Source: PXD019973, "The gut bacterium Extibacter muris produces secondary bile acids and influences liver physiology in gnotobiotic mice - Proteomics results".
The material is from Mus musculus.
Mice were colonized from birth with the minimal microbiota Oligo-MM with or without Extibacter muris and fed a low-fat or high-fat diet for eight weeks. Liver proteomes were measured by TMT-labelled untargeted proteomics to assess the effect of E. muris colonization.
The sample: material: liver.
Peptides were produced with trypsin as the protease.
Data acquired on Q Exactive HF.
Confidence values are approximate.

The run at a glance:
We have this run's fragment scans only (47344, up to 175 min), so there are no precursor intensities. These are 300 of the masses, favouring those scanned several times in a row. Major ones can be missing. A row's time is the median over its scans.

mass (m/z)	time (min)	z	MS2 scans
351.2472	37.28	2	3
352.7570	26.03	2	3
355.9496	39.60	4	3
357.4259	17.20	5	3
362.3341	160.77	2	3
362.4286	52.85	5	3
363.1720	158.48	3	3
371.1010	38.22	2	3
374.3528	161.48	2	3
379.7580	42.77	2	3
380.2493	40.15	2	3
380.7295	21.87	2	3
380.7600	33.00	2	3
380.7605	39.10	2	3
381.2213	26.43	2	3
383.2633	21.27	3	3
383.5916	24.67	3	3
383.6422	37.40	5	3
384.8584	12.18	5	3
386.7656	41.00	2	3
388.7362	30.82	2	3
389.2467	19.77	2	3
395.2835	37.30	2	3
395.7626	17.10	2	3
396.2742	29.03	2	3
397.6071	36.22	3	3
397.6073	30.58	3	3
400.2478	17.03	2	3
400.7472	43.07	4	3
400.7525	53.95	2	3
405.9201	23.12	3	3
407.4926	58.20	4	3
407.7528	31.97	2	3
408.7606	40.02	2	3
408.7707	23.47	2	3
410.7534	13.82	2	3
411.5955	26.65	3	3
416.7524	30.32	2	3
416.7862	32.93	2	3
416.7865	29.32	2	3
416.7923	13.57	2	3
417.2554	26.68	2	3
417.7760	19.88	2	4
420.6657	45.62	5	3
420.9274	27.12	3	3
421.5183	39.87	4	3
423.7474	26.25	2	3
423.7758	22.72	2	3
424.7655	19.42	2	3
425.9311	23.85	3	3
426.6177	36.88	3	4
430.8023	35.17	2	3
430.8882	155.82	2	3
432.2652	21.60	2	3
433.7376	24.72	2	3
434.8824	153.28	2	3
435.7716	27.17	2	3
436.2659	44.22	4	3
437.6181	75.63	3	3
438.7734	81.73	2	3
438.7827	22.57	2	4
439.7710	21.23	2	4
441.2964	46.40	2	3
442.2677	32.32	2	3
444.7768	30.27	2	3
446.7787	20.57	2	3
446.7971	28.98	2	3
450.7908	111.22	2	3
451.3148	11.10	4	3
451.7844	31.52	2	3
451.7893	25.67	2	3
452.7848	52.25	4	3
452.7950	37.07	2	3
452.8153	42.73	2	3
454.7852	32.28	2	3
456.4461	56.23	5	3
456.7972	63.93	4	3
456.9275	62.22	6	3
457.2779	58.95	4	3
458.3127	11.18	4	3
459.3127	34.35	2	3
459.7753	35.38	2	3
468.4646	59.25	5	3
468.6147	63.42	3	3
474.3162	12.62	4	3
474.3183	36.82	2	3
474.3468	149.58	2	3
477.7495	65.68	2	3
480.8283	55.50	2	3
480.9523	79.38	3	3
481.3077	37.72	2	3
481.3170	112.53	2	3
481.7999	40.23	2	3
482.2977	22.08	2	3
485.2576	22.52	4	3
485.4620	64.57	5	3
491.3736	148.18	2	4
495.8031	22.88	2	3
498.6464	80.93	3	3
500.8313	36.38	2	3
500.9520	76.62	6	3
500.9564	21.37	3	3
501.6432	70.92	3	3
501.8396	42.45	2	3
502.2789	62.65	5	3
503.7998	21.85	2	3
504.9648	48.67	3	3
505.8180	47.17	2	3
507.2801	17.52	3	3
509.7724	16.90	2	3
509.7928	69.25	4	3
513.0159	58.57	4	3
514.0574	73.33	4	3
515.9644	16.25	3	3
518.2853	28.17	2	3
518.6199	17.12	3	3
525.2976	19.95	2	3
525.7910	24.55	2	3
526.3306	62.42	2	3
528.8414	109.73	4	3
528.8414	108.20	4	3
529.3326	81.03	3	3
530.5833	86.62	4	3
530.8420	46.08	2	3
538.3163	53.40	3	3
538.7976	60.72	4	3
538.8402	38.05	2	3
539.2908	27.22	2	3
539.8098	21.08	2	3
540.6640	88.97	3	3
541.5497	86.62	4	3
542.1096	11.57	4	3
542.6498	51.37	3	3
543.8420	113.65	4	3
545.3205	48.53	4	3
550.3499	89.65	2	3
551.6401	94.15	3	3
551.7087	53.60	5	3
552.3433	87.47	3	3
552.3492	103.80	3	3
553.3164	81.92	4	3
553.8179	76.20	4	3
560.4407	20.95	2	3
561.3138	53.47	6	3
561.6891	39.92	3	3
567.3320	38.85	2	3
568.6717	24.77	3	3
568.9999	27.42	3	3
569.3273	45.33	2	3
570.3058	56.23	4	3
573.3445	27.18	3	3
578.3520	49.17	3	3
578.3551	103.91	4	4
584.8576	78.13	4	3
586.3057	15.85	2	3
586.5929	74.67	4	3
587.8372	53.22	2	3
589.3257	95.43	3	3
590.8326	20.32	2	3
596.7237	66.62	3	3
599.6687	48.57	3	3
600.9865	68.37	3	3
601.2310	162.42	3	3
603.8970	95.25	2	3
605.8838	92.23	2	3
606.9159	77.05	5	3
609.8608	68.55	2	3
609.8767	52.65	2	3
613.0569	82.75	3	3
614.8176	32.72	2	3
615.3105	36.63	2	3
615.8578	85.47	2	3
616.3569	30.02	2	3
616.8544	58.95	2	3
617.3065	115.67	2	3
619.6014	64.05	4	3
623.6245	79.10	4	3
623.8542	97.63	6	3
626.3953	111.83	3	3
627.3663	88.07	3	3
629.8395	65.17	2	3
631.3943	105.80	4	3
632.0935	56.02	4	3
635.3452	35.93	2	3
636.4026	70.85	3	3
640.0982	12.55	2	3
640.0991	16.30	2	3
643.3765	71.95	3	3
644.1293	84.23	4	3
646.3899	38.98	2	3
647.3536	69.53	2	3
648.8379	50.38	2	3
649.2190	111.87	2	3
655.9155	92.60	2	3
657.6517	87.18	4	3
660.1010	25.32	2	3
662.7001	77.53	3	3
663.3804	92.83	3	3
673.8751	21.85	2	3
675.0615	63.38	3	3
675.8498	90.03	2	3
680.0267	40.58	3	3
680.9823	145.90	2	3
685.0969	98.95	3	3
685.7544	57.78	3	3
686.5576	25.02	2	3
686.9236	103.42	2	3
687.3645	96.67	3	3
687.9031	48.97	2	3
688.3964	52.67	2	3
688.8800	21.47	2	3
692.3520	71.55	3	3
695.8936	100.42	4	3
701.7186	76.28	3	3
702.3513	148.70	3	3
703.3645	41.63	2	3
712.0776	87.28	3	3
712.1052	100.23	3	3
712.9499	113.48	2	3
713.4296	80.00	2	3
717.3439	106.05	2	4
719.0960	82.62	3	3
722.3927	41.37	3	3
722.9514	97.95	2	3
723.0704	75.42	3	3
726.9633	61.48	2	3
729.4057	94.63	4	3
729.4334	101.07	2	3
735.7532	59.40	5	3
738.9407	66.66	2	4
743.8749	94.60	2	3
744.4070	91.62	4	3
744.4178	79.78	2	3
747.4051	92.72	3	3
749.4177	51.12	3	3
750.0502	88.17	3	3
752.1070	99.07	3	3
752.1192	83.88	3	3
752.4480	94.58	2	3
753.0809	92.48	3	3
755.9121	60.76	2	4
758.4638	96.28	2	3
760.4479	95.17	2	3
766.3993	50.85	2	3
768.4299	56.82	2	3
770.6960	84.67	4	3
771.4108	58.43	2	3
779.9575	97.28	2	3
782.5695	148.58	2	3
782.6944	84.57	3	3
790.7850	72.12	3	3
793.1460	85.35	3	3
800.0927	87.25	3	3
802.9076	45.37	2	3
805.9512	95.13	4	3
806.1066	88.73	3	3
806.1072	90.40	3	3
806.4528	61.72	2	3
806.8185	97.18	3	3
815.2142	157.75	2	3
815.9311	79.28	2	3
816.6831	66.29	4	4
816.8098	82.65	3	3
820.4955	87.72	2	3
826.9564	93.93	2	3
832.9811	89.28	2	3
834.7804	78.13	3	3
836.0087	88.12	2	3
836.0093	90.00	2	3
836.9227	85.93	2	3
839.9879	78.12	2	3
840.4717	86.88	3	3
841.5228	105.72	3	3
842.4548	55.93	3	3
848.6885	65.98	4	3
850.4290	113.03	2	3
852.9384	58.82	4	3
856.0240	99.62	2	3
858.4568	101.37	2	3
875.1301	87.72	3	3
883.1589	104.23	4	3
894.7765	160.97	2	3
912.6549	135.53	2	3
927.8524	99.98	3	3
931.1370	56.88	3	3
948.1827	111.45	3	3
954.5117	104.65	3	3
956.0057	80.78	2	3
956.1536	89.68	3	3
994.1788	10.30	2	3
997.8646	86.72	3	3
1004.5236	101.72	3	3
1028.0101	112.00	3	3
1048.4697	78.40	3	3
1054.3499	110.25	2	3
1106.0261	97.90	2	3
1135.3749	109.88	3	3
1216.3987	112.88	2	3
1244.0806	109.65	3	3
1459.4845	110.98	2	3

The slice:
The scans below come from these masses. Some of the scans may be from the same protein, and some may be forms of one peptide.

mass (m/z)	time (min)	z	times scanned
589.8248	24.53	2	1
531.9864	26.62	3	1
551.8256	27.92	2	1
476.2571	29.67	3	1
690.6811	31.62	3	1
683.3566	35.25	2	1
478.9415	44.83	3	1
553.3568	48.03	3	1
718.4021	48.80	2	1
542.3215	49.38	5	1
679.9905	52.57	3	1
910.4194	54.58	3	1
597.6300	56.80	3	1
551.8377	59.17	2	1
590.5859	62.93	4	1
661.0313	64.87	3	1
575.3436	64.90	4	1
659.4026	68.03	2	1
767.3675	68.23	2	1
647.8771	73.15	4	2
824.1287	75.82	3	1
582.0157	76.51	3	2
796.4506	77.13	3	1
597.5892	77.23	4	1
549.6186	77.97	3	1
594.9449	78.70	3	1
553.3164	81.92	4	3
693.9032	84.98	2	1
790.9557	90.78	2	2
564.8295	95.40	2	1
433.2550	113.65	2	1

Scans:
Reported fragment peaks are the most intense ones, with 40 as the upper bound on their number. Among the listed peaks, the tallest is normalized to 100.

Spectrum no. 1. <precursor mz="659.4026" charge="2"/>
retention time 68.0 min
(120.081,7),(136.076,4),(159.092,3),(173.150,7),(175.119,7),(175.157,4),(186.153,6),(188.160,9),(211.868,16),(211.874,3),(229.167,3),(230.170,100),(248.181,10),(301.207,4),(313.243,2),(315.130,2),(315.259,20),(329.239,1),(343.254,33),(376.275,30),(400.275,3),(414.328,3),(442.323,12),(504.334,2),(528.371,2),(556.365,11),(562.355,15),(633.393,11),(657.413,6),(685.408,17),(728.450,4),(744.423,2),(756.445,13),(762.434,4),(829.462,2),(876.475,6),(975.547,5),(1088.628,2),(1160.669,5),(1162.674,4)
Fragment annotation: y1 +K(tmt) at 376.28, y2 +W at 562.36, y3 +A at 633.39, y4 +E at 762.43, y5 +N at 876.48, y6 +V at 975.55, b1 +(tmt)-L at 343.25, b2 +V at 442.32, b3 +N at 556.37, b4 +E at 685.41, b5 +A at 756.45, y4-H2O at 744.42, a1 at 315.26, a2 at 414.33, a3 at 528.37, a4 at 657.41, a5 at 728.45, internal-NEA at 315.13, immonium W at 159.09, tag ion at 230.17
First choice: (tmt)-LVNEAWK(tmt) - confident
Protein: Transcription factor A, mitochondrial (Tfam, P40630)

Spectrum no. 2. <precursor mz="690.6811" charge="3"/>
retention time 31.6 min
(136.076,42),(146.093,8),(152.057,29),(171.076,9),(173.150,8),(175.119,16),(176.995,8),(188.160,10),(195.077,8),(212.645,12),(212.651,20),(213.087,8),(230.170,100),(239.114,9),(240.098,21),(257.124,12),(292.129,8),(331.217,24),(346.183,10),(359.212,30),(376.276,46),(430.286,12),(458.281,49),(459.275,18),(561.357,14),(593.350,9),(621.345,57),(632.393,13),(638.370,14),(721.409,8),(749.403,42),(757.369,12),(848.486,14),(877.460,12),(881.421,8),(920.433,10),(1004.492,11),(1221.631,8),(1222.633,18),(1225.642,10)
Fragment annotation: y1 +R at 175.12, y3 +GN at 346.18, b1 +(tmt)-E at 359.21, b2 +V at 458.28, b3 +Y at 621.35, b4 +Q at 749.40, b5 +Q at 877.46, y8-NH3 at 757.37, y9-NH3 at 920.43, a1 at 331.22, a2 at 430.29, a3 at 593.35, a4 at 721.41, internal-QQ at 257.12, internal-YQ at 292.13, immonium Y at 136.08, tag ion at 230.17
First choice: (tmt)-EVYQQQQYGSGGR(me)GNR - doubtful
Protein: Heterogeneous nuclear ribonucleoprotein A/B (Hnrnpab, Q99020), if the peptide is right

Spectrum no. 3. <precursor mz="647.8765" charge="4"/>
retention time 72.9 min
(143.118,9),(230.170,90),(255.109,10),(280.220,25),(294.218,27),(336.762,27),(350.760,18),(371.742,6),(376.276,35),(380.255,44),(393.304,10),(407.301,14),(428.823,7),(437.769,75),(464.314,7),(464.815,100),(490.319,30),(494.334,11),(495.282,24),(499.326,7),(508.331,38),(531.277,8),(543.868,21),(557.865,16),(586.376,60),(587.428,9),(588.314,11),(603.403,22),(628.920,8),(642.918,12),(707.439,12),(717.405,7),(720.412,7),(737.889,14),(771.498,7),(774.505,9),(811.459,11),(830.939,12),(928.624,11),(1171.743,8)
Fragment annotation: y1 +K(tmt) at 376.28, y2 +N at 490.32, y3 +L at 603.40, y4 2+ +R at 380.26, y5 2+ +D at 437.77, y6 2+ +D at 495.28, y8 2+ +AD at 588.31, y11 2+ +GIE at 737.89, y13 2+ +SV at 830.94, b1 +(tmt)-K(tmt) at 587.43, b1 2+ at 294.22, b2 2+ +I at 350.76, b3 2+ +L at 407.30, b4 +D at 928.62, b4 2+ at 464.82, b5 2+ +S at 508.33, b6 2+ +V at 557.87, b7 +G at 1171.74, b7 2+ at 586.38, b8 2+ +I at 642.92, b9 2+ +E at 707.44, y4-NH3 2+ at 371.74, b5-H2O 2+ at 499.33, tag ion at 230.17
First choice: (tmt)-K(tmt)ILDSVGIEADDDRLNK(tmt) - confident
Protein: Large ribosomal subunit protein P2 (Rplp2, P99027)

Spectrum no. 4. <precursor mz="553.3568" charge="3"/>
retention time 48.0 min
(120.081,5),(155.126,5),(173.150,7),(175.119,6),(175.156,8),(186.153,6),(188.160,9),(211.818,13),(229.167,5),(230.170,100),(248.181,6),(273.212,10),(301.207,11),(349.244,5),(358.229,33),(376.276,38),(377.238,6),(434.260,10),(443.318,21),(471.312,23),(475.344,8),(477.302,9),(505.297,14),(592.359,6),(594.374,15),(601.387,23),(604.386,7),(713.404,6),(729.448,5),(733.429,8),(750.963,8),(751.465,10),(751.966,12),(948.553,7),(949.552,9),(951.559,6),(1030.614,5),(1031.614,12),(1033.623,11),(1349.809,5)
Fragment annotation: y1 +K(tmt) at 376.28, y2 +V at 475.34, y3 +E at 604.39, y4 +E at 733.43, y6 2+ +PK(tmt) at 594.37, b1 +(tmt)-A at 301.21, b2 +G at 358.23, b3 +I at 471.31, b7 2+ at 592.36, a1 at 273.21, a3 at 443.32, internal-PK(tmt)EE at 713.40, tag ion at 230.17
First choice: (tmt)-AGIPK(tmt)EEVK(tmt) - fairly confident
Protein: Acetyl-CoA acetyltransferase, mitochondrial (Acat1, Q8QZT1)

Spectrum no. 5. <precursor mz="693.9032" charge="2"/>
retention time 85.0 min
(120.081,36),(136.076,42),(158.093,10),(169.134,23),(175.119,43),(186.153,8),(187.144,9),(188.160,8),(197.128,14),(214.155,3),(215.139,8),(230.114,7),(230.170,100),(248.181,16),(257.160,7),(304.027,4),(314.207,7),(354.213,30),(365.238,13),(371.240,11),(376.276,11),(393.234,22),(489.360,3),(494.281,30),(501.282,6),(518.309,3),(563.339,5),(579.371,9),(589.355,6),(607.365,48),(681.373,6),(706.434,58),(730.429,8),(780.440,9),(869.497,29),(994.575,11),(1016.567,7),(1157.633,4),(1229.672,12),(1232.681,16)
Fragment annotation: y1 +R at 175.12, y3 +PV at 371.24, y4 +F at 518.31, y5 +Y at 681.37, y6 +V at 780.44, y8 +TI at 994.58, b1 +(tmt)-Y at 393.23, b2 +T at 494.28, b3 +I at 607.37, b4 +V at 706.43, b5 +Y at 869.50, b6 +F at 1016.57, y1-NH3 at 158.09, y2-NH3 at 257.16, y3-NH3 at 354.21, y4-NH3 at 501.28, b3-H2O at 589.36, a1 at 365.24, a3 at 579.37, internal-PV-CO at 169.13, internal-TI-CO at 187.14, internal-PV at 197.13, internal-TI at 215.14, internal-TIV at 314.21, immonium F at 120.08, immonium Y at 136.08, tag ion at 230.17
First choice: (tmt)-YTIVYFPVR - confident
Protein: Glutathione S-transferase P 1 (Gstp1, P19157)

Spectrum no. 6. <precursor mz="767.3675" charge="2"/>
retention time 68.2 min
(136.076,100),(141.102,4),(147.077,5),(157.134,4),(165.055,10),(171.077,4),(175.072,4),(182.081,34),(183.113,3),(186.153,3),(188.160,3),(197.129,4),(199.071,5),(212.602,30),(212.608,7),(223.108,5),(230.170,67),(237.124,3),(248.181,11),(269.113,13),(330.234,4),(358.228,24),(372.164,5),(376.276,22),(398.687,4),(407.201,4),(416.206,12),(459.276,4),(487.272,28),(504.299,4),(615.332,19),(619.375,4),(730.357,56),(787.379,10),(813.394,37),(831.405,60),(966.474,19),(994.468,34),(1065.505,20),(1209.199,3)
Fragment annotation: y1 +Y at 182.08, y2 +S at 269.11, b1 +(tmt)-Q at 358.23, b2 +E at 487.27, b3 +Q at 615.33, b4 +D at 730.36, b5 +T at 831.41, b6 +Y at 994.47, b7 +A at 1065.51, b5-H2O at 813.39, a1 at 330.23, a2 at 459.28, a6 at 966.47, internal-SS-CO at 147.08, internal-SS at 175.07, immonium Y at 136.08, tag ion at 230.17
First choice: (tmt)-QEQDTYALSSY - confident
Protein: Acetyl-CoA acetyltransferase, mitochondrial (Acat1, Q8QZT1)

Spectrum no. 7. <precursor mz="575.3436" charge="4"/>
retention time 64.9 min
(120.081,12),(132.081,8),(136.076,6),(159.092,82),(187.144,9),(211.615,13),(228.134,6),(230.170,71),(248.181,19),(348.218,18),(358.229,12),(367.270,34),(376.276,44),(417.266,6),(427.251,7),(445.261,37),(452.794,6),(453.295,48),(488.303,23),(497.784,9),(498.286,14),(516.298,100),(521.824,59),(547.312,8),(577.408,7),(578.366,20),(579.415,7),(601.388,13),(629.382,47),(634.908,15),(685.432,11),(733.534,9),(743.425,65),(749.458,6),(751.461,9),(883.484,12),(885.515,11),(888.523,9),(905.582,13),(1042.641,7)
Fragment annotation: y1 +K(tmt) at 376.28, y2 +K(tmt) at 733.53, y2 2+ at 367.27, y4 +GD at 905.58, y4 2+ at 453.30, y5 +H at 1042.64, y5 2+ at 521.82, y5 3+ at 348.22, y6 2+ +I at 578.37, y7 2+ +L at 634.91, y8 2+ +T at 685.43, b2 +(tmt)-GA at 358.23, b3 +S at 445.26, b4 +A at 516.30, b5 +I at 629.38, b6 +N at 743.43, b3-H2O at 427.25, b4-H2O at 498.29, a3 at 417.27, a4 at 488.30, a5 at 601.39, internal-IN at 228.13, immonium W at 159.09, tag ion at 230.17
First choice: (tmt)-GASAINWTLIHGDK(tmt)K(tmt) - confident
Protein: Cytosolic 10-formyltetrahydrofolate dehydrogenase (Aldh1l1, Q8R0Y6)

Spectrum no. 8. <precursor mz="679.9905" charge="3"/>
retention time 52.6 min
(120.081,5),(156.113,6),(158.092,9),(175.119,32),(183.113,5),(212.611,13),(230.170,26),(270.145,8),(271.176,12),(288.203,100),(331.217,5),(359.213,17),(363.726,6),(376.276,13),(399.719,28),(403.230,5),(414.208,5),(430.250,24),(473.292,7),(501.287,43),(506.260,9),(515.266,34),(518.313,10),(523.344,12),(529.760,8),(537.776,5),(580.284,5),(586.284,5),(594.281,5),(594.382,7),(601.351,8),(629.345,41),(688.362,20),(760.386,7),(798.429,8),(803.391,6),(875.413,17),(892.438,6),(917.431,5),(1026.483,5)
Fragment annotation: y1 +R at 175.12, y2 +L at 288.20, y3 +D at 403.23, y6 +GVE at 688.36, y7 +D at 803.39, y8 +N at 917.43, b1 +(tmt)-E at 359.21, b2 +A at 430.25, b3 +A at 501.29, b4 +Q at 629.35, b5 +M at 760.39, b6 +D at 875.41, y1-NH3 at 158.09, y2-NH3 at 271.18, a1 at 331.22, a3 at 473.29, a4 at 601.35, tag ion at 230.17
First choice: (tmt)-EAAQMDM(ox)VNDGVEDLR - fairly confident
Protein: Glutathione S-transferase P 1 (Gstp1, P19157)

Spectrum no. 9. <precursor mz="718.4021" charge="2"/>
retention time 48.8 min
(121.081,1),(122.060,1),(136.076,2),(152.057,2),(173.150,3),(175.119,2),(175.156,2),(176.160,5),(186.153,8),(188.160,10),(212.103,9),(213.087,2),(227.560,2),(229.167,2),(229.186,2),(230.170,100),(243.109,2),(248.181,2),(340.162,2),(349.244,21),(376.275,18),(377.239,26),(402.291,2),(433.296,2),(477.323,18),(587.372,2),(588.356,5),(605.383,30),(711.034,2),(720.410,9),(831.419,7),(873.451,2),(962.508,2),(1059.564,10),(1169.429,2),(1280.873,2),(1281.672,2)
Fragment annotation: y1 +K(tmt) at 376.28, y2 +T at 477.32, y3 +Q at 605.38, y4 +N(deam) at 720.41, y6 +NQ at 962.51, y7 +P at 1059.56, b1 +(tmt)-F at 377.24, b5 at 831.42, y3-H2O at 587.37, y3-NH3 at 588.36, a1 at 349.24, internal-PN at 212.10, internal-NQ at 243.11, internal-PNQ at 340.16, tag ion at 230.17
First choice: (tmt)-FPNQN(deam)QTK(tmt) - confident
Protein: Cytochrome c oxidase subunit 6B1 (Cox6b1, P56391)

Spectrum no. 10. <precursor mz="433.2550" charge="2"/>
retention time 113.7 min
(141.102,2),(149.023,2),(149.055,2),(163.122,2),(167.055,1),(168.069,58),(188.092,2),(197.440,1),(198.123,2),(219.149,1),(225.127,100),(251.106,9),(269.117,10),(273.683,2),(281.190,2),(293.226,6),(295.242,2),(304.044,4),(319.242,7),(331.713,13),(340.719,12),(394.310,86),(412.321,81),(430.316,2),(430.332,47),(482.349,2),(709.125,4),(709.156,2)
Fragment annotation: nothing assigned
First choice: unidentified

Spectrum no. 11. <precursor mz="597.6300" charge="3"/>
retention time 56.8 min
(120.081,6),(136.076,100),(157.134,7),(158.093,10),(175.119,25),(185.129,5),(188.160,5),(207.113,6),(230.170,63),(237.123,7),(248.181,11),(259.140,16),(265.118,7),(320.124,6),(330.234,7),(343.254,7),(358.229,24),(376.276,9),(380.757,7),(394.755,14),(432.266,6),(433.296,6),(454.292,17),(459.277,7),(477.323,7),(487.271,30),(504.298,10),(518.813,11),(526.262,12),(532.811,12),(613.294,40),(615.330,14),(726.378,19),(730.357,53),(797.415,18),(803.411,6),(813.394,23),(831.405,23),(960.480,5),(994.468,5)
Relative to scan 6, the neutral mass is about 257.15 Da heavier. The peaks in common include that scan's b1, b2, b3, b4, b5 and b6. Shifted by that mass: that scan's y2 to 526.26 (y4 here).
Fragment annotation: y1 +R at 175.12, y4 +SYT at 526.26, y5 +S at 613.29, y6 +L at 726.38, y7 +A at 797.42, y8 +Y at 960.48, b1 +(tmt)-Q at 358.23, b2 +E at 487.27, b3 +Q at 615.33, b4 +D at 730.36, b5 +T at 831.41, b6 +Y at 994.47, y1-NH3 at 158.09, y2-NH3 at 259.14, b5-H2O at 813.39, a1 at 330.23, a2 at 459.28, a5 at 803.41, internal-AL-CO at 157.13, internal-AL at 185.13, internal-TY-CO at 237.12, internal-TY at 265.12, immonium Y at 136.08, tag ion at 230.17
First choice: (tmt)-QEQDTYALSSYTR - confident
Protein: Acetyl-CoA acetyltransferase, mitochondrial (Acat1, Q8QZT1)

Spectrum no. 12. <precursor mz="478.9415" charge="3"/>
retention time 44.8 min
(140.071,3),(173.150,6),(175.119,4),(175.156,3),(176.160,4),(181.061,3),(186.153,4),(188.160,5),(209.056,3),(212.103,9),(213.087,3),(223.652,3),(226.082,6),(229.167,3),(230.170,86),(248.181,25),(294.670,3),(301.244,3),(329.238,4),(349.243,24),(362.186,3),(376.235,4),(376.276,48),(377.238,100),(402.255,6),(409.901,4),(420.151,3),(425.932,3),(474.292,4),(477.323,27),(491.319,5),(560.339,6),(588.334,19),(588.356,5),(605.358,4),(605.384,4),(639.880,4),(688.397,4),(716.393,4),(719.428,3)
Against scan 9, the neutral mass is about 0.99 Da lighter. The peaks in common include that scan's b1, y1, y2 and y3. Shifted by that mass: that scan's y4 to 719.43.
Fragment annotation: y1 +K(tmt) at 376.28, y2 +T at 477.32, y3 +Q at 605.38, y4 +N at 719.43, b1 +(tmt)-F at 377.24, b2 +P at 474.29, b3 +N at 588.33, b4 +Q at 716.39, y3-NH3 at 588.36, a1 at 349.24, a3 at 560.34, a4 at 688.40, internal-PN at 212.10, tag ion at 230.17
First choice: (tmt)-FPNQNQTK(tmt) - confident
Protein: Cytochrome c oxidase subunit 6B1 (Cox6b1, P56391)

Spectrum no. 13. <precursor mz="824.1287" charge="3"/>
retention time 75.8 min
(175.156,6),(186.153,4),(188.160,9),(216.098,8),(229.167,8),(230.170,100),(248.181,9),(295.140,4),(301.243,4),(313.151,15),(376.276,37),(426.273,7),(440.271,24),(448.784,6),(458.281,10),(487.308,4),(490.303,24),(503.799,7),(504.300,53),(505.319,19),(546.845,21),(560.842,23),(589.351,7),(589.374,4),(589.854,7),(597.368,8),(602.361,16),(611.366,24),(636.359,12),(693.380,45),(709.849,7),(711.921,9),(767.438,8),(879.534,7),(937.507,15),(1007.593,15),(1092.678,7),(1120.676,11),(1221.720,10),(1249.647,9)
Fragment annotation: y1 +K(tmt) at 376.28, y2 +E at 505.32, y3 +M at 636.36, y4 +G at 693.38, y6 +LM at 937.51, y9 +PSQ at 1249.65, b3 +(tmt)-YK(tmt)E at 879.53, b3 2+ at 440.27, b4 +Q at 1007.59, b4 2+ at 504.30, b5 +L at 1120.68, b5 2+ at 560.84, b6 +T at 1221.72, b6 2+ at 611.37, b9 2+ +PSQ at 767.44, y2-H2O at 487.31, b6-H2O 2+ at 602.36, a5 at 1092.68, internal-SQ at 216.10, internal-PSQ-H2O at 295.14, internal-PSQ at 313.15, tag ion at 230.17
First choice: (tmt)-YK(tmt)EQLTPSQLMGMEK(tmt) - confident
Protein: Transcription factor A, mitochondrial (Tfam, P40630)

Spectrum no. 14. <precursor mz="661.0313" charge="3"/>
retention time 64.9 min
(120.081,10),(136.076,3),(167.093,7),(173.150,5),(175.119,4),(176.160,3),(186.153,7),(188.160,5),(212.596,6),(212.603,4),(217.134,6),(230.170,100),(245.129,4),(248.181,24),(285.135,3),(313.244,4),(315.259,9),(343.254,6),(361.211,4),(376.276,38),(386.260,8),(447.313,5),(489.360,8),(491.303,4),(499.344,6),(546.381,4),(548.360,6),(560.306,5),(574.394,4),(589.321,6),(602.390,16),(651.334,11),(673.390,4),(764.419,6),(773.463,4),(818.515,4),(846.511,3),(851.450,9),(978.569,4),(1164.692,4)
Fragment annotation: y1 +K(tmt) at 376.28, y2 +D at 491.30, y3 +C(cam) at 651.33, y4 +L at 764.42, y5 +S at 851.45, b2 +MI at 245.13, b3 +K(tmt) at 602.39, b5 +PF at 846.51, a3 at 574.39, a5 at 818.52, immonium F at 120.08, tag ion at 230.17
First choice: MIK(tmt)PFFHSLC(cam)DK(tmt) - confident
Protein: Thioredoxin (Txn, P10639)

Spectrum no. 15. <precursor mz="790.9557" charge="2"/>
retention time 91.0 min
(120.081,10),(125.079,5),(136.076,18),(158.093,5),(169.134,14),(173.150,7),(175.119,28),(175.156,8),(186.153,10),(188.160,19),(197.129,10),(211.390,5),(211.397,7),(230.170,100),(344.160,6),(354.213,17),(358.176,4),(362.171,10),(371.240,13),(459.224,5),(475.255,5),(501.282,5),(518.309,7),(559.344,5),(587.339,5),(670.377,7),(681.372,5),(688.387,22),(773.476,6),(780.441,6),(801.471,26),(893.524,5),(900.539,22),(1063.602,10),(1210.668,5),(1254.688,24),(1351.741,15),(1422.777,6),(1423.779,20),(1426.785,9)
Against scan 5, the neutral mass is about 194.11 Da heavier. Shared peaks include scan 5's y1, y3, y4, y5 and y6. Shifted by that mass: that scan's b1 to 587.34 (b3 here), b2 to 688.39 (b4 here), b3 to 801.47 (b5 here), b4 to 900.54 (b6 here), b5 to 1063.60 (b7 here).
Fragment annotation: y1 +R at 175.12, y3 +PV at 371.24, y4 +F at 518.31, y5 +Y at 681.37, y6 +V at 780.44, y7 +I at 893.52, y10 +PYT at 1254.69, b3 +(tmt)-PPY at 587.34, b4 +T at 688.39, b5 +I at 801.47, b6 +V at 900.54, b7 +Y at 1063.60, b8 +F at 1210.67, y1-NH3 at 158.09, y3-NH3 at 354.21, y4-NH3 at 501.28, b4-H2O at 670.38, a3 at 559.34, a5 at 773.48, internal-PV-CO at 169.13, internal-PV at 197.13, internal-PYT-H2O at 344.16, internal-PYT at 362.17, internal-PYTI at 475.26, immonium F at 120.08, immonium Y at 136.08, tag ion at 230.17
First choice: (tmt)-PPYTIVYFPVR - confident
Protein: Glutathione S-transferase P 1 (Gstp1, P19157)

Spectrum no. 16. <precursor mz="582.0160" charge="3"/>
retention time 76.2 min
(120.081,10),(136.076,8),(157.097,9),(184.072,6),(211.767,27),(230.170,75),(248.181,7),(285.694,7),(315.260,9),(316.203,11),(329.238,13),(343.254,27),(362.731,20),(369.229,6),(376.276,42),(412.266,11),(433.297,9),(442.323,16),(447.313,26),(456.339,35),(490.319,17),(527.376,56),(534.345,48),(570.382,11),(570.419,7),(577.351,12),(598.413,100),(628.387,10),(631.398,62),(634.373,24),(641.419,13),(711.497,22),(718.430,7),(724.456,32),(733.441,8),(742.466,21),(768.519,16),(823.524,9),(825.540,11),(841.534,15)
Fragment annotation: y1 +K(tmt) at 376.28, y2 +A at 447.31, y3 +S at 534.35, y4 +P at 631.40, y4 2+ at 316.20, y5 +S at 718.43, b1 +(tmt)-L at 343.25, b2 +L at 456.34, b3 +A at 527.38, b4 +A at 598.41, b5 +L at 711.50, b6 +G at 768.52, b7 +G at 825.54, a1 at 315.26, a4 at 570.42, tag ion at 230.17
First choice: (tmt)-LLAALGGNSSPSAK(tmt) - confident
Protein: Large ribosomal subunit protein P2 (Rplp2, P99027)

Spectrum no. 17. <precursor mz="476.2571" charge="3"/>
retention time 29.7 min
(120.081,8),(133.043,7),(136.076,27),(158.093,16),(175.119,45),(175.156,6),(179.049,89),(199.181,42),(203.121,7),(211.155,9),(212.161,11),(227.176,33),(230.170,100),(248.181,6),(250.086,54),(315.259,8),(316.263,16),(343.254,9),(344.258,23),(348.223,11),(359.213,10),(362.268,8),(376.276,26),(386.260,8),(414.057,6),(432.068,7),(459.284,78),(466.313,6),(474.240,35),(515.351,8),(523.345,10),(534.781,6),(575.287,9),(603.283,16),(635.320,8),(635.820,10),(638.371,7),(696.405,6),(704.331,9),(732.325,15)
Fragment annotation: y1 +R at 175.12, y3 2+ +YK(tmt) at 348.22, y6 2+ +DEE at 534.78, b1 +(tmt)-E at 359.21, b2 +D at 474.24, b3 +E at 603.28, b4 +E at 732.33, y1-NH3 at 158.09, y2-NH3 at 515.35, a3 at 575.29, a4 at 704.33, immonium Y at 136.08, tag ion at 230.17
First choice: (tmt)-EDEEYK(tmt)R - confident
Protein: Acetyl-CoA acetyltransferase, mitochondrial (Acat1, Q8QZT1)

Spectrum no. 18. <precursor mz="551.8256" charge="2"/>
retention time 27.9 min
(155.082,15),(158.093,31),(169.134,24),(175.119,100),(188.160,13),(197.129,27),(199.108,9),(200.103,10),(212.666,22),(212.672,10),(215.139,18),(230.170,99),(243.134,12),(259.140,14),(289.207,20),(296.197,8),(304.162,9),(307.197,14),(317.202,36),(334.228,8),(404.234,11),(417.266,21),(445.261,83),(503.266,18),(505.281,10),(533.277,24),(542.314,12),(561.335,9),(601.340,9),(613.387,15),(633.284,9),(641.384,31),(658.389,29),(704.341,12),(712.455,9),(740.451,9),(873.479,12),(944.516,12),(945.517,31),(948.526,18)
Fragment annotation: y1 +R at 175.12, y5 at 561.34, y6 +P at 658.39, b1 +(tmt)-S at 317.20, b2 +Q at 445.26, b3 +P at 542.31, b4 +V at 641.38, b5 +V at 740.45, y1-NH3 at 158.09, y2-NH3 at 259.14, a1 at 289.21, a2 at 417.27, a4 at 613.39, a5 at 712.46, internal-PV-CO at 169.13, internal-PV at 197.13, internal-PVV at 296.20, tag ion at 230.17
First choice: (tmt)-SQPVVSTR - confident
Protein: Protein FAM114A2 (Fam114a2, Q8VE88)

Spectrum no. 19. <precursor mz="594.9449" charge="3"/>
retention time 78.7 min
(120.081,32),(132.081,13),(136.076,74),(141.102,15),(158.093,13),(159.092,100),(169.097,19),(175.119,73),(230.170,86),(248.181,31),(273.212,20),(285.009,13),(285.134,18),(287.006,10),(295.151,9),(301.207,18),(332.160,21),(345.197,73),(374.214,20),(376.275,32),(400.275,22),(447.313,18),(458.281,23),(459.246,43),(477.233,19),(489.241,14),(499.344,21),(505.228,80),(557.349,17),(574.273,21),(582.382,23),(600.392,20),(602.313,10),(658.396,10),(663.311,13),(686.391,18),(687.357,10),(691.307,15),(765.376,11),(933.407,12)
Fragment annotation: y1 +R at 175.12, y3 +FH at 459.25, y4 +D at 574.27, y5 +L at 687.36, b1 +(tmt)-N(deam) at 345.20, b2 +C(cam) at 505.23, b3 +W at 691.31, b5 +QN at 933.41, y1-NH3 at 158.09, y2-NH3 at 295.15, a2 at 477.23, a3 at 663.31, internal-FH at 285.13, immonium F at 120.08, immonium Y at 136.08, immonium W at 159.09, tag ion at 230.17
First choice: (tmt)-N(deam)C(cam)WQNYLDFHR - confident
Protein: Cytochrome c oxidase subunit 6B1 (Cox6b1, P56391)

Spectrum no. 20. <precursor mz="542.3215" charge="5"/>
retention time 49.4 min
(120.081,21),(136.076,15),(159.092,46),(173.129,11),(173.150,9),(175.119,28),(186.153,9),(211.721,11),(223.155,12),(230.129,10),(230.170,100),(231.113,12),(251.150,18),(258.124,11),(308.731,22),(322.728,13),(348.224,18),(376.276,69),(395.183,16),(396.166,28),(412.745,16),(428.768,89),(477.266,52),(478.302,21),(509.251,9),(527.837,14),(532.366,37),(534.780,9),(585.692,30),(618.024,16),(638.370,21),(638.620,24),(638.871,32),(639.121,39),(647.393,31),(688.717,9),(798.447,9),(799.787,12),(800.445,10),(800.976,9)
Against scan 17, the neutral mass is about 1280.82 Da heavier. Shared peaks include scan 17's y1, y3 2+ and y6 2+.
Fragment annotation: y1 +R at 175.12, y3 2+ +YK(tmt) at 348.22, y4 2+ +E at 412.75, y5 2+ +E at 477.27, y6 2+ +D at 534.78, y11 3+ at 618.02, y13 3+ +PD at 688.72, b2 2+ +(tmt)-GK(tmt) at 322.73, b4 2+ +PD at 428.77, b5 2+ +V at 478.30, b6 2+ +V at 527.84, b10 3+ at 585.69, immonium Y at 136.08, tag ion at 230.17
First choice: (tmt)-GK(tmt)PDVVVK(tmt)EDEEYK(tmt)R - confident
Protein: Acetyl-CoA acetyltransferase, mitochondrial (Acat1, Q8QZT1)

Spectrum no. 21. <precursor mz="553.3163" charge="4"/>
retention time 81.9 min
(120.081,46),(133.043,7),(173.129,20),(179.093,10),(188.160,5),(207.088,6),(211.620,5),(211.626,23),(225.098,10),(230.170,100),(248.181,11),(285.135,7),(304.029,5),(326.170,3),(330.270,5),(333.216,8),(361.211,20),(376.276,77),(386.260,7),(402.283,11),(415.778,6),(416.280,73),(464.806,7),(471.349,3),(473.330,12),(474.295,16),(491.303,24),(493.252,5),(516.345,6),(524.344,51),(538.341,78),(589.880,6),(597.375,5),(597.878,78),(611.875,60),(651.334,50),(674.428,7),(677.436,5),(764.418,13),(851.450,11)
Relative to scan 14, the neutral mass is about 229.16 Da heavier. Shared peaks include that scan's y1, y2, y3, y4 and y5. Moved by the same mass: scan 14's b2 to 474.30.
Fragment annotation: y1 +K(tmt) at 376.28, y2 +D at 491.30, y3 +C(cam) at 651.33, y3 2+ at 326.17, y4 +L at 764.42, y5 +S at 851.45, b1 +(tmt)-M at 361.21, b2 +I at 474.30, b3 2+ +K(tmt) at 416.28, b4 2+ +P at 464.81, b5 2+ +F at 538.34, b6 2+ +F at 611.88, a1 at 333.22, internal-HS-H2O at 207.09, internal-HS at 225.10, internal-FH at 285.14, internal-IK(tmt) at 471.35, immonium F at 120.08, immonium C(cam) at 133.04, tag ion at 230.17
First choice: (tmt)-MIK(tmt)PFFHSLC(cam)DK(tmt) - confident
Protein: Thioredoxin (Txn, P10639)

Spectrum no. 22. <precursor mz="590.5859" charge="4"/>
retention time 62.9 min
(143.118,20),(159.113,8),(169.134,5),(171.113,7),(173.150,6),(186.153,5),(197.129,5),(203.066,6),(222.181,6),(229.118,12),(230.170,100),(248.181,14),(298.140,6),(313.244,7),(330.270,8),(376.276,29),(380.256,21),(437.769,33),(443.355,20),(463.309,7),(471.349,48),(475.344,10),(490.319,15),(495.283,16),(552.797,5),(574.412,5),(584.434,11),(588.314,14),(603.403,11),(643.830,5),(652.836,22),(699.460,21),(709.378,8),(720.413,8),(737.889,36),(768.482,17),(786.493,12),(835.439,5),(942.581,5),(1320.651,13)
Relative to scan 3, this peptide measures about 229.16 Da lighter. Shared peaks include that scan's y1, y2, y3, y4 2+, y5 2+, y6 2+, y8 2+ and y11 2+. Shifted by that mass: that scan's b4 to 699.46, b7 to 942.58.
Fragment annotation: y1 +K(tmt) at 376.28, y2 +N at 490.32, y3 +L at 603.40, y4 2+ +R at 380.26, y5 2+ +D at 437.77, y6 2+ +D at 495.28, y7 2+ +D at 552.80, y8 2+ +A at 588.31, y9 2+ +E at 652.84, y10 2+ +I at 709.38, y11 2+ +G at 737.89, b2 +K(tmt)I at 471.35, b3 +L at 584.43, b4 +D at 699.46, b5 +S at 786.49, b7 +VG at 942.58, y9-H2O 2+ at 643.83, b5-H2O at 768.48, a1 at 330.27, a2 at 443.36, internal-GI-CO at 143.12, internal-GI at 171.11, internal-DS at 203.07, internal-LD at 229.12, tag ion at 230.17
First choice: K(tmt)ILDSVGIEADDDRLNK(tmt) - confident
Protein: Large ribosomal subunit protein P2 (Rplp2, P99027)

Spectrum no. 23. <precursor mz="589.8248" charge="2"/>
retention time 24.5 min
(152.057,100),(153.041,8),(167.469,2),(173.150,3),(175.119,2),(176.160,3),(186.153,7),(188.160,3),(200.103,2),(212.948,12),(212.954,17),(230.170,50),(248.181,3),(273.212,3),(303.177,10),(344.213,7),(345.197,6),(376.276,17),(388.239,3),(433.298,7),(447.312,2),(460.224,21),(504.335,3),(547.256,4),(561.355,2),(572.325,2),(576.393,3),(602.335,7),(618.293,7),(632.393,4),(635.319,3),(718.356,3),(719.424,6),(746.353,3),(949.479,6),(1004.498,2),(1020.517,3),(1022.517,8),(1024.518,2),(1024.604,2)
Fragment annotation: y1 +K(tmt) at 376.28, y2 +G at 433.30, y3 +Q at 561.36, y4 +A at 632.39, y5 +S at 719.42, b1 +(tmt)-D at 345.20, b2 +D at 460.22, b3 +S at 547.26, b4 +A at 618.29, b5 +Q at 746.35, a5 at 718.36, tag ion at 230.17
First choice: (tmt)-DDSAQGK(tmt) - confident
Protein: Transcription factor A, mitochondrial (Tfam, P40630)

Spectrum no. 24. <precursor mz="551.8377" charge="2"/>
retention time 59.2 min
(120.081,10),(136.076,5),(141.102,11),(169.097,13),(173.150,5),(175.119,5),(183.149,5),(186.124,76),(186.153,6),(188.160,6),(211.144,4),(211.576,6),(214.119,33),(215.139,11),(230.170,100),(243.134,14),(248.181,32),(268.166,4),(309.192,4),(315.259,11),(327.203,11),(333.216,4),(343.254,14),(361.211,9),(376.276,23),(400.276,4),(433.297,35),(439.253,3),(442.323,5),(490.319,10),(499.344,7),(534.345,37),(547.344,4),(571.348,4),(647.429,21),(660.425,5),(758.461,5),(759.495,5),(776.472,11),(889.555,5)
Fragment annotation: y1 +K(tmt) at 376.28, y2 +G at 433.30, y3 +T at 534.35, y4 +L at 647.43, y5 +E at 776.47, y6 +L at 889.56, b2 +NV at 214.12, b3 +L at 327.20, y5-H2O at 758.46, b3-H2O at 309.19, a2 at 186.12, internal-LT at 215.14, internal-LE at 243.13, tag ion at 230.17
First choice: NVLELTGK(tmt) - confident
Protein: Glutamine amidotransferase-like class 1 domain-containing protein 3, mitochondrial (Gatd3, Q9D172)

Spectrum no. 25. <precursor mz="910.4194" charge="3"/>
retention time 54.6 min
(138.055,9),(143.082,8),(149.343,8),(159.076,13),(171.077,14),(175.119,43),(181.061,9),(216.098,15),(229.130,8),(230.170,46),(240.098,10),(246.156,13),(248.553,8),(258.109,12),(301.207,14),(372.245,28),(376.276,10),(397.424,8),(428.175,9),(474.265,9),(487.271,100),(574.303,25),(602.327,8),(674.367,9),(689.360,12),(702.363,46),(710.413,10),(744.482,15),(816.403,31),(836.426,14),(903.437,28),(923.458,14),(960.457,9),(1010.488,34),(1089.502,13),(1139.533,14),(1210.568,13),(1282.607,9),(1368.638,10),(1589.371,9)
Fragment annotation: y1 +R at 175.12, y2 +A at 246.16, y4 +EV at 474.27, y5 +Q at 602.33, y6 +S at 689.36, y7 +F at 836.43, y8 +S at 923.46, y9 +S at 1010.49, y10 +E at 1139.53, y11 +A at 1210.57, y13 +SA at 1368.64, b1 +(tmt)-A at 301.21, b2 +A at 372.25, b3 +D at 487.27, b4 +S at 574.30, b5 +Q at 702.36, b6 +N at 816.40, b7 +S at 903.44, b8 +G at 960.46, b9 +E at 1089.50, y2-NH3 at 229.13, a5 at 674.37, internal-AA at 143.08, internal-SA at 159.08, internal-SQ at 216.10, internal-QE-H2O at 240.10, internal-QE at 258.11, tag ion at 230.17
First choice: (tmt)-AADSQNSGEGNTSAAESSFSQEVAR - confident
Protein: Nucleoprotein TPR (Tpr, F6ZDS4)

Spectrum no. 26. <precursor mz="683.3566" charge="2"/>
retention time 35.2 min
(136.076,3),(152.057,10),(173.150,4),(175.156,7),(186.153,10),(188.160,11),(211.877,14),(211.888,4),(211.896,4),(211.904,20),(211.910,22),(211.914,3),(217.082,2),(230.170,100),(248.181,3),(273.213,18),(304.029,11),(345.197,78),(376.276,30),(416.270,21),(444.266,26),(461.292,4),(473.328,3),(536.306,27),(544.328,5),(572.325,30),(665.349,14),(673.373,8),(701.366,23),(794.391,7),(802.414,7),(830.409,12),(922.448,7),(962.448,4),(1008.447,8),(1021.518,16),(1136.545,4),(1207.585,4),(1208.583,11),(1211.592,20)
Fragment annotation: y1 +K(tmt) at 376.28, y2 +C(cam) at 536.31, y3 +E at 665.35, y4 +E at 794.39, y5 +Q at 922.45, y6 +V at 1021.52, b1 +(tmt)-D at 345.20, b2 +V at 444.27, b3 +Q at 572.33, b4 +E at 701.37, b5 +E at 830.41, a2 at 416.27, a3 at 544.33, a4 at 673.37, a5 at 802.41, tag ion at 230.17
First choice: (tmt)-DVQEEC(cam)K(tmt) - confident
Protein: Oxaloacetate tautomerase FAHD1, mitochondrial (Fahd1, Q8R0F8)

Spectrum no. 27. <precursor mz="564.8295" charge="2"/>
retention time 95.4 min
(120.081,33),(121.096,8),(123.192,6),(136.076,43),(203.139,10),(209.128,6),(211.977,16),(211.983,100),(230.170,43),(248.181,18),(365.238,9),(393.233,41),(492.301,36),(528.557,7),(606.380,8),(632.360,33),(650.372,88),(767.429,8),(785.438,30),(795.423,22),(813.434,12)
Fragment annotation: y2 +LA at 203.14, b1 +(tmt)-Y at 393.23, b2 +V at 492.30, b4 +AS at 650.37, b5 +Y at 813.43, b4-H2O at 632.36, b5-H2O at 795.42, a1 at 365.24, a5 at 785.44, immonium Y at 136.08, tag ion at 230.17
First choice: (tmt)-YVASYLLA - confident
Protein: Large ribosomal subunit protein P2 (Rplp2, P99027)

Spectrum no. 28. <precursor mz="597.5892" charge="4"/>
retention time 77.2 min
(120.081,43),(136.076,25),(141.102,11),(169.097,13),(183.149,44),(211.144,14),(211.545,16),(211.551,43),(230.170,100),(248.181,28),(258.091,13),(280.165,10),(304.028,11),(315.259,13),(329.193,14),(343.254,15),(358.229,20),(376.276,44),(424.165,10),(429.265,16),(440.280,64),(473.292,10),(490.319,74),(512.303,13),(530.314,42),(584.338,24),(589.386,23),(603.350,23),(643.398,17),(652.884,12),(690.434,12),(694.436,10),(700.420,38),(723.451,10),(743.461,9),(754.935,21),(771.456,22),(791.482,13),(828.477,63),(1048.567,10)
Fragment annotation: y1 +K(tmt) at 376.28, y2 +N at 490.32, y3 +V at 589.39, y4 +T at 690.43, y5 +T at 791.48, y7 +PC(cam) at 1048.57, b1 +(tmt)-Q at 358.23, b2 +A at 429.27, b3 +T at 530.31, b4 +L at 643.40, b5 +G at 700.42, b6 +A at 771.46, b7 +G at 828.48, y2-NH3 at 473.29, b3-H2O at 512.30, a6 at 743.46, internal-LP-CO at 183.15, internal-LP at 211.14, internal-PC(cam) at 258.09, tag ion at 230.17
First choice: (tmt)-QATLGAGLPISTPC(cam)TTVNK(tmt) - confident
Protein: Acetyl-CoA acetyltransferase, mitochondrial (Acat1, Q8QZT1)

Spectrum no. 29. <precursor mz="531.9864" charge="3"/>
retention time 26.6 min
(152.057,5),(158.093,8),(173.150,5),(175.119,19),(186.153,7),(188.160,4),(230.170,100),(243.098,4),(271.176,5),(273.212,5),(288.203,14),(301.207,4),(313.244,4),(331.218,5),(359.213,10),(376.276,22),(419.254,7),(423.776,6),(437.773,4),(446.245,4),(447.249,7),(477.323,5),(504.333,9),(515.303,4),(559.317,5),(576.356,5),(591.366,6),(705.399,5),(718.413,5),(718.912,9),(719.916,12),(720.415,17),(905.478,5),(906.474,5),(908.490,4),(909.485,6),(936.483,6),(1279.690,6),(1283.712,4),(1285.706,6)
Fragment annotation: y1 +K(tmt) at 376.28, y2 +T at 477.32, y3 +N at 591.37, y4 +E at 720.42, y6 +SE at 936.48, b1 +(tmt)-A at 301.21, b4 2+ +K(tmt)SE at 437.77, b6 2+ +EN at 559.32, a1 at 273.21, tag ion at 230.17
First choice: (tmt)-AK(tmt)SEENTK(tmt) - confident
Protein: Hsc70-interacting protein (St13, Q99L47)

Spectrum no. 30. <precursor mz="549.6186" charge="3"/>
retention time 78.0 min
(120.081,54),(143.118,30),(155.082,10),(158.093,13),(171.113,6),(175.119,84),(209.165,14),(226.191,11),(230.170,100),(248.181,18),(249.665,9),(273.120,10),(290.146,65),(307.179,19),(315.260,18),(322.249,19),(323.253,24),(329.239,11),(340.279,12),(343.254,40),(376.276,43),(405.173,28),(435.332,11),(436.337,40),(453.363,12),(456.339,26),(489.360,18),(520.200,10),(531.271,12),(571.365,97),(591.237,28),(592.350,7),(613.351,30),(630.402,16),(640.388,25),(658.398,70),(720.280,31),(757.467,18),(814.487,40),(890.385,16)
Fragment annotation: y1 +R at 175.12, y2 +D at 290.15, y3 +D at 405.17, y4 +D at 520.20, y5 +A at 591.24, y6 +E at 720.28, y8 +GI at 890.39, b1 +(tmt)-I at 343.25, b2 +L at 456.34, b3 +D at 571.37, b4 +S at 658.40, b5 +V at 757.47, b6 +G at 814.49, y1-NH3 at 158.09, y2-NH3 at 273.12, b4-H2O at 640.39, a1 at 315.26, a4 at 630.40, internal-GI-CO at 143.12, internal-GI at 171.11, tag ion at 230.17
First choice: (tmt)-ILDSVGIEADDDR - confident
Protein: Large ribosomal subunit protein P2 (Rplp2, P99027)

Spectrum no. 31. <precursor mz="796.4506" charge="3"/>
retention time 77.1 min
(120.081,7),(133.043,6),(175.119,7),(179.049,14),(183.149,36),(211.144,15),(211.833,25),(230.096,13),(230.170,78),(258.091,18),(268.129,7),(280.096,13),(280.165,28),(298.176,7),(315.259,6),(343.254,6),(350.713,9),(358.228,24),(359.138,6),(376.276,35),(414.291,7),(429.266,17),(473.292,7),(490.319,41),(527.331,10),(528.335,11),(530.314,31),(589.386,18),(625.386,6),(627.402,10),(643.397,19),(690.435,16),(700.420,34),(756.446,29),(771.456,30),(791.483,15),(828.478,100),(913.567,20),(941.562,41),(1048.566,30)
Same neutral mass as scan 28, in a different charge state and at about the same time. Shared peaks include scan 28's b6, b7, y1, y2, y3, y4, y5 and y7.
Fragment annotation: y1 +K(tmt) at 376.28, y2 +N at 490.32, y3 +V at 589.39, y4 +T at 690.44, y5 +T at 791.48, y7 +PC(cam) at 1048.57, b1 +(tmt)-Q at 358.23, b2 +A at 429.27, b3 +T at 530.31, b4 +L at 643.40, b5 +G at 700.42, b6 +A at 771.46, b7 +G at 828.48, b8 +L at 941.56, y2-NH3 at 473.29, b4-H2O at 625.39, a8 at 913.57, internal-LP-CO at 183.15, internal-LP at 211.14, internal-PC(cam)-CO at 230.10, internal-PC(cam) at 258.09, internal-PIS-H2O at 280.17, internal-PIS at 298.18, internal-TPC(cam) at 359.14, immonium C(cam) at 133.04, tag ion at 230.17
First choice: (tmt)-QATLGAGLPISTPC(cam)TTVNK(tmt) - confident
Protein: Acetyl-CoA acetyltransferase, mitochondrial (Acat1, Q8QZT1)

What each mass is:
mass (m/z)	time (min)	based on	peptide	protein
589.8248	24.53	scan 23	(tmt)-DDSAQGK(tmt)	Tfam
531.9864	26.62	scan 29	(tmt)-AK(tmt)SEENTK(tmt)	St13
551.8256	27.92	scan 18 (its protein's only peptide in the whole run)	(tmt)-SQPVVSTR	Fam114a2 (rests on one peptide)
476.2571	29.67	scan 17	(tmt)-EDEEYK(tmt)R	Acat1
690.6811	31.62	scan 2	(tmt)-EVYQQQQYGSGGR(me)GNR (only a guess)	Hnrnpab, if the peptide is right
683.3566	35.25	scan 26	(tmt)-DVQEEC(cam)K(tmt)	Fahd1
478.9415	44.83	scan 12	(tmt)-FPNQNQTK(tmt)	Cox6b1
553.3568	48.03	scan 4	(tmt)-AGIPK(tmt)EEVK(tmt)	Acat1
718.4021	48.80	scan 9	(tmt)-FPNQN(deam)QTK(tmt)	Cox6b1
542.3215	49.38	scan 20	(tmt)-GK(tmt)PDVVVK(tmt)EDEEYK(tmt)R	Acat1
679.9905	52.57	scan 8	(tmt)-EAAQMDM(ox)VNDGVEDLR	Gstp1
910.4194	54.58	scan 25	(tmt)-AADSQNSGEGNTSAAESSFSQEVAR	Tpr
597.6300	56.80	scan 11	(tmt)-QEQDTYALSSYTR	Acat1
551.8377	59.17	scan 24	NVLELTGK(tmt)	Gatd3
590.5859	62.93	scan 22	K(tmt)ILDSVGIEADDDRLNK(tmt)	Rplp2
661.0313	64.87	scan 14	MIK(tmt)PFFHSLC(cam)DK(tmt)	Txn
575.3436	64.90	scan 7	(tmt)-GASAINWTLIHGDK(tmt)K(tmt)	Aldh1l1
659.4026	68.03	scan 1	(tmt)-LVNEAWK(tmt)	Tfam
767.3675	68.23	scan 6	(tmt)-QEQDTYALSSY	Acat1
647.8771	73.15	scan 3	(tmt)-K(tmt)ILDSVGIEADDDRLNK(tmt)	Rplp2
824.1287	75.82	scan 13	(tmt)-YK(tmt)EQLTPSQLMGMEK(tmt)	Tfam
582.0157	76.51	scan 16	(tmt)-LLAALGGNSSPSAK(tmt)	Rplp2
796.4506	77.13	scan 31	(tmt)-QATLGAGLPISTPC(cam)TTVNK(tmt)	Acat1
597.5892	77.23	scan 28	(tmt)-QATLGAGLPISTPC(cam)TTVNK(tmt)	Acat1
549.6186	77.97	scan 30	(tmt)-ILDSVGIEADDDR	Rplp2
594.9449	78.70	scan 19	(tmt)-N(deam)C(cam)WQNYLDFHR	Cox6b1
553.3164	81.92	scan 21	(tmt)-MIK(tmt)PFFHSLC(cam)DK(tmt)	Txn
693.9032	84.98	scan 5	(tmt)-YTIVYFPVR	Gstp1
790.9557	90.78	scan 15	(tmt)-PPYTIVYFPVR	Gstp1
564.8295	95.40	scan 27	(tmt)-YVASYLLA	Rplp2
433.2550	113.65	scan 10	unlabelled	-

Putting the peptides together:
- Scans 1, 13 and 23: 3 peptides of Transcription factor A, mitochondrial (Tfam, P40630). These scans cover residues 116-130, 174-180 and 183-189 of its 243 residues.
- Scans 3, 16, 22, 27 and 30: 4 peptides of Large ribosomal subunit protein P2 (Rplp2, P99027). These scans cover residues 3-21 and 25-41 of its 115 residues.
- Scans 4, 6, 11, 17, 20, 28 and 31: 6 peptides of Acetyl-CoA acetyltransferase, mitochondrial (Acat1, Q8QZT1). These scans cover residues 76-84, 103-121, 206-218 and 241-255 of its 424 residues.
- Scans 5, 8 and 15: 3 peptides of Glutathione S-transferase P 1 (Gstp1, P19157). These scans cover residues 2-12 and 86-101 of its 210 residues.
- Scans 9, 12 and 19: 2 peptides of Cytochrome c oxidase subunit 6B1 (Cox6b1, P56391). These scans cover residues 21-39 of its 86 residues.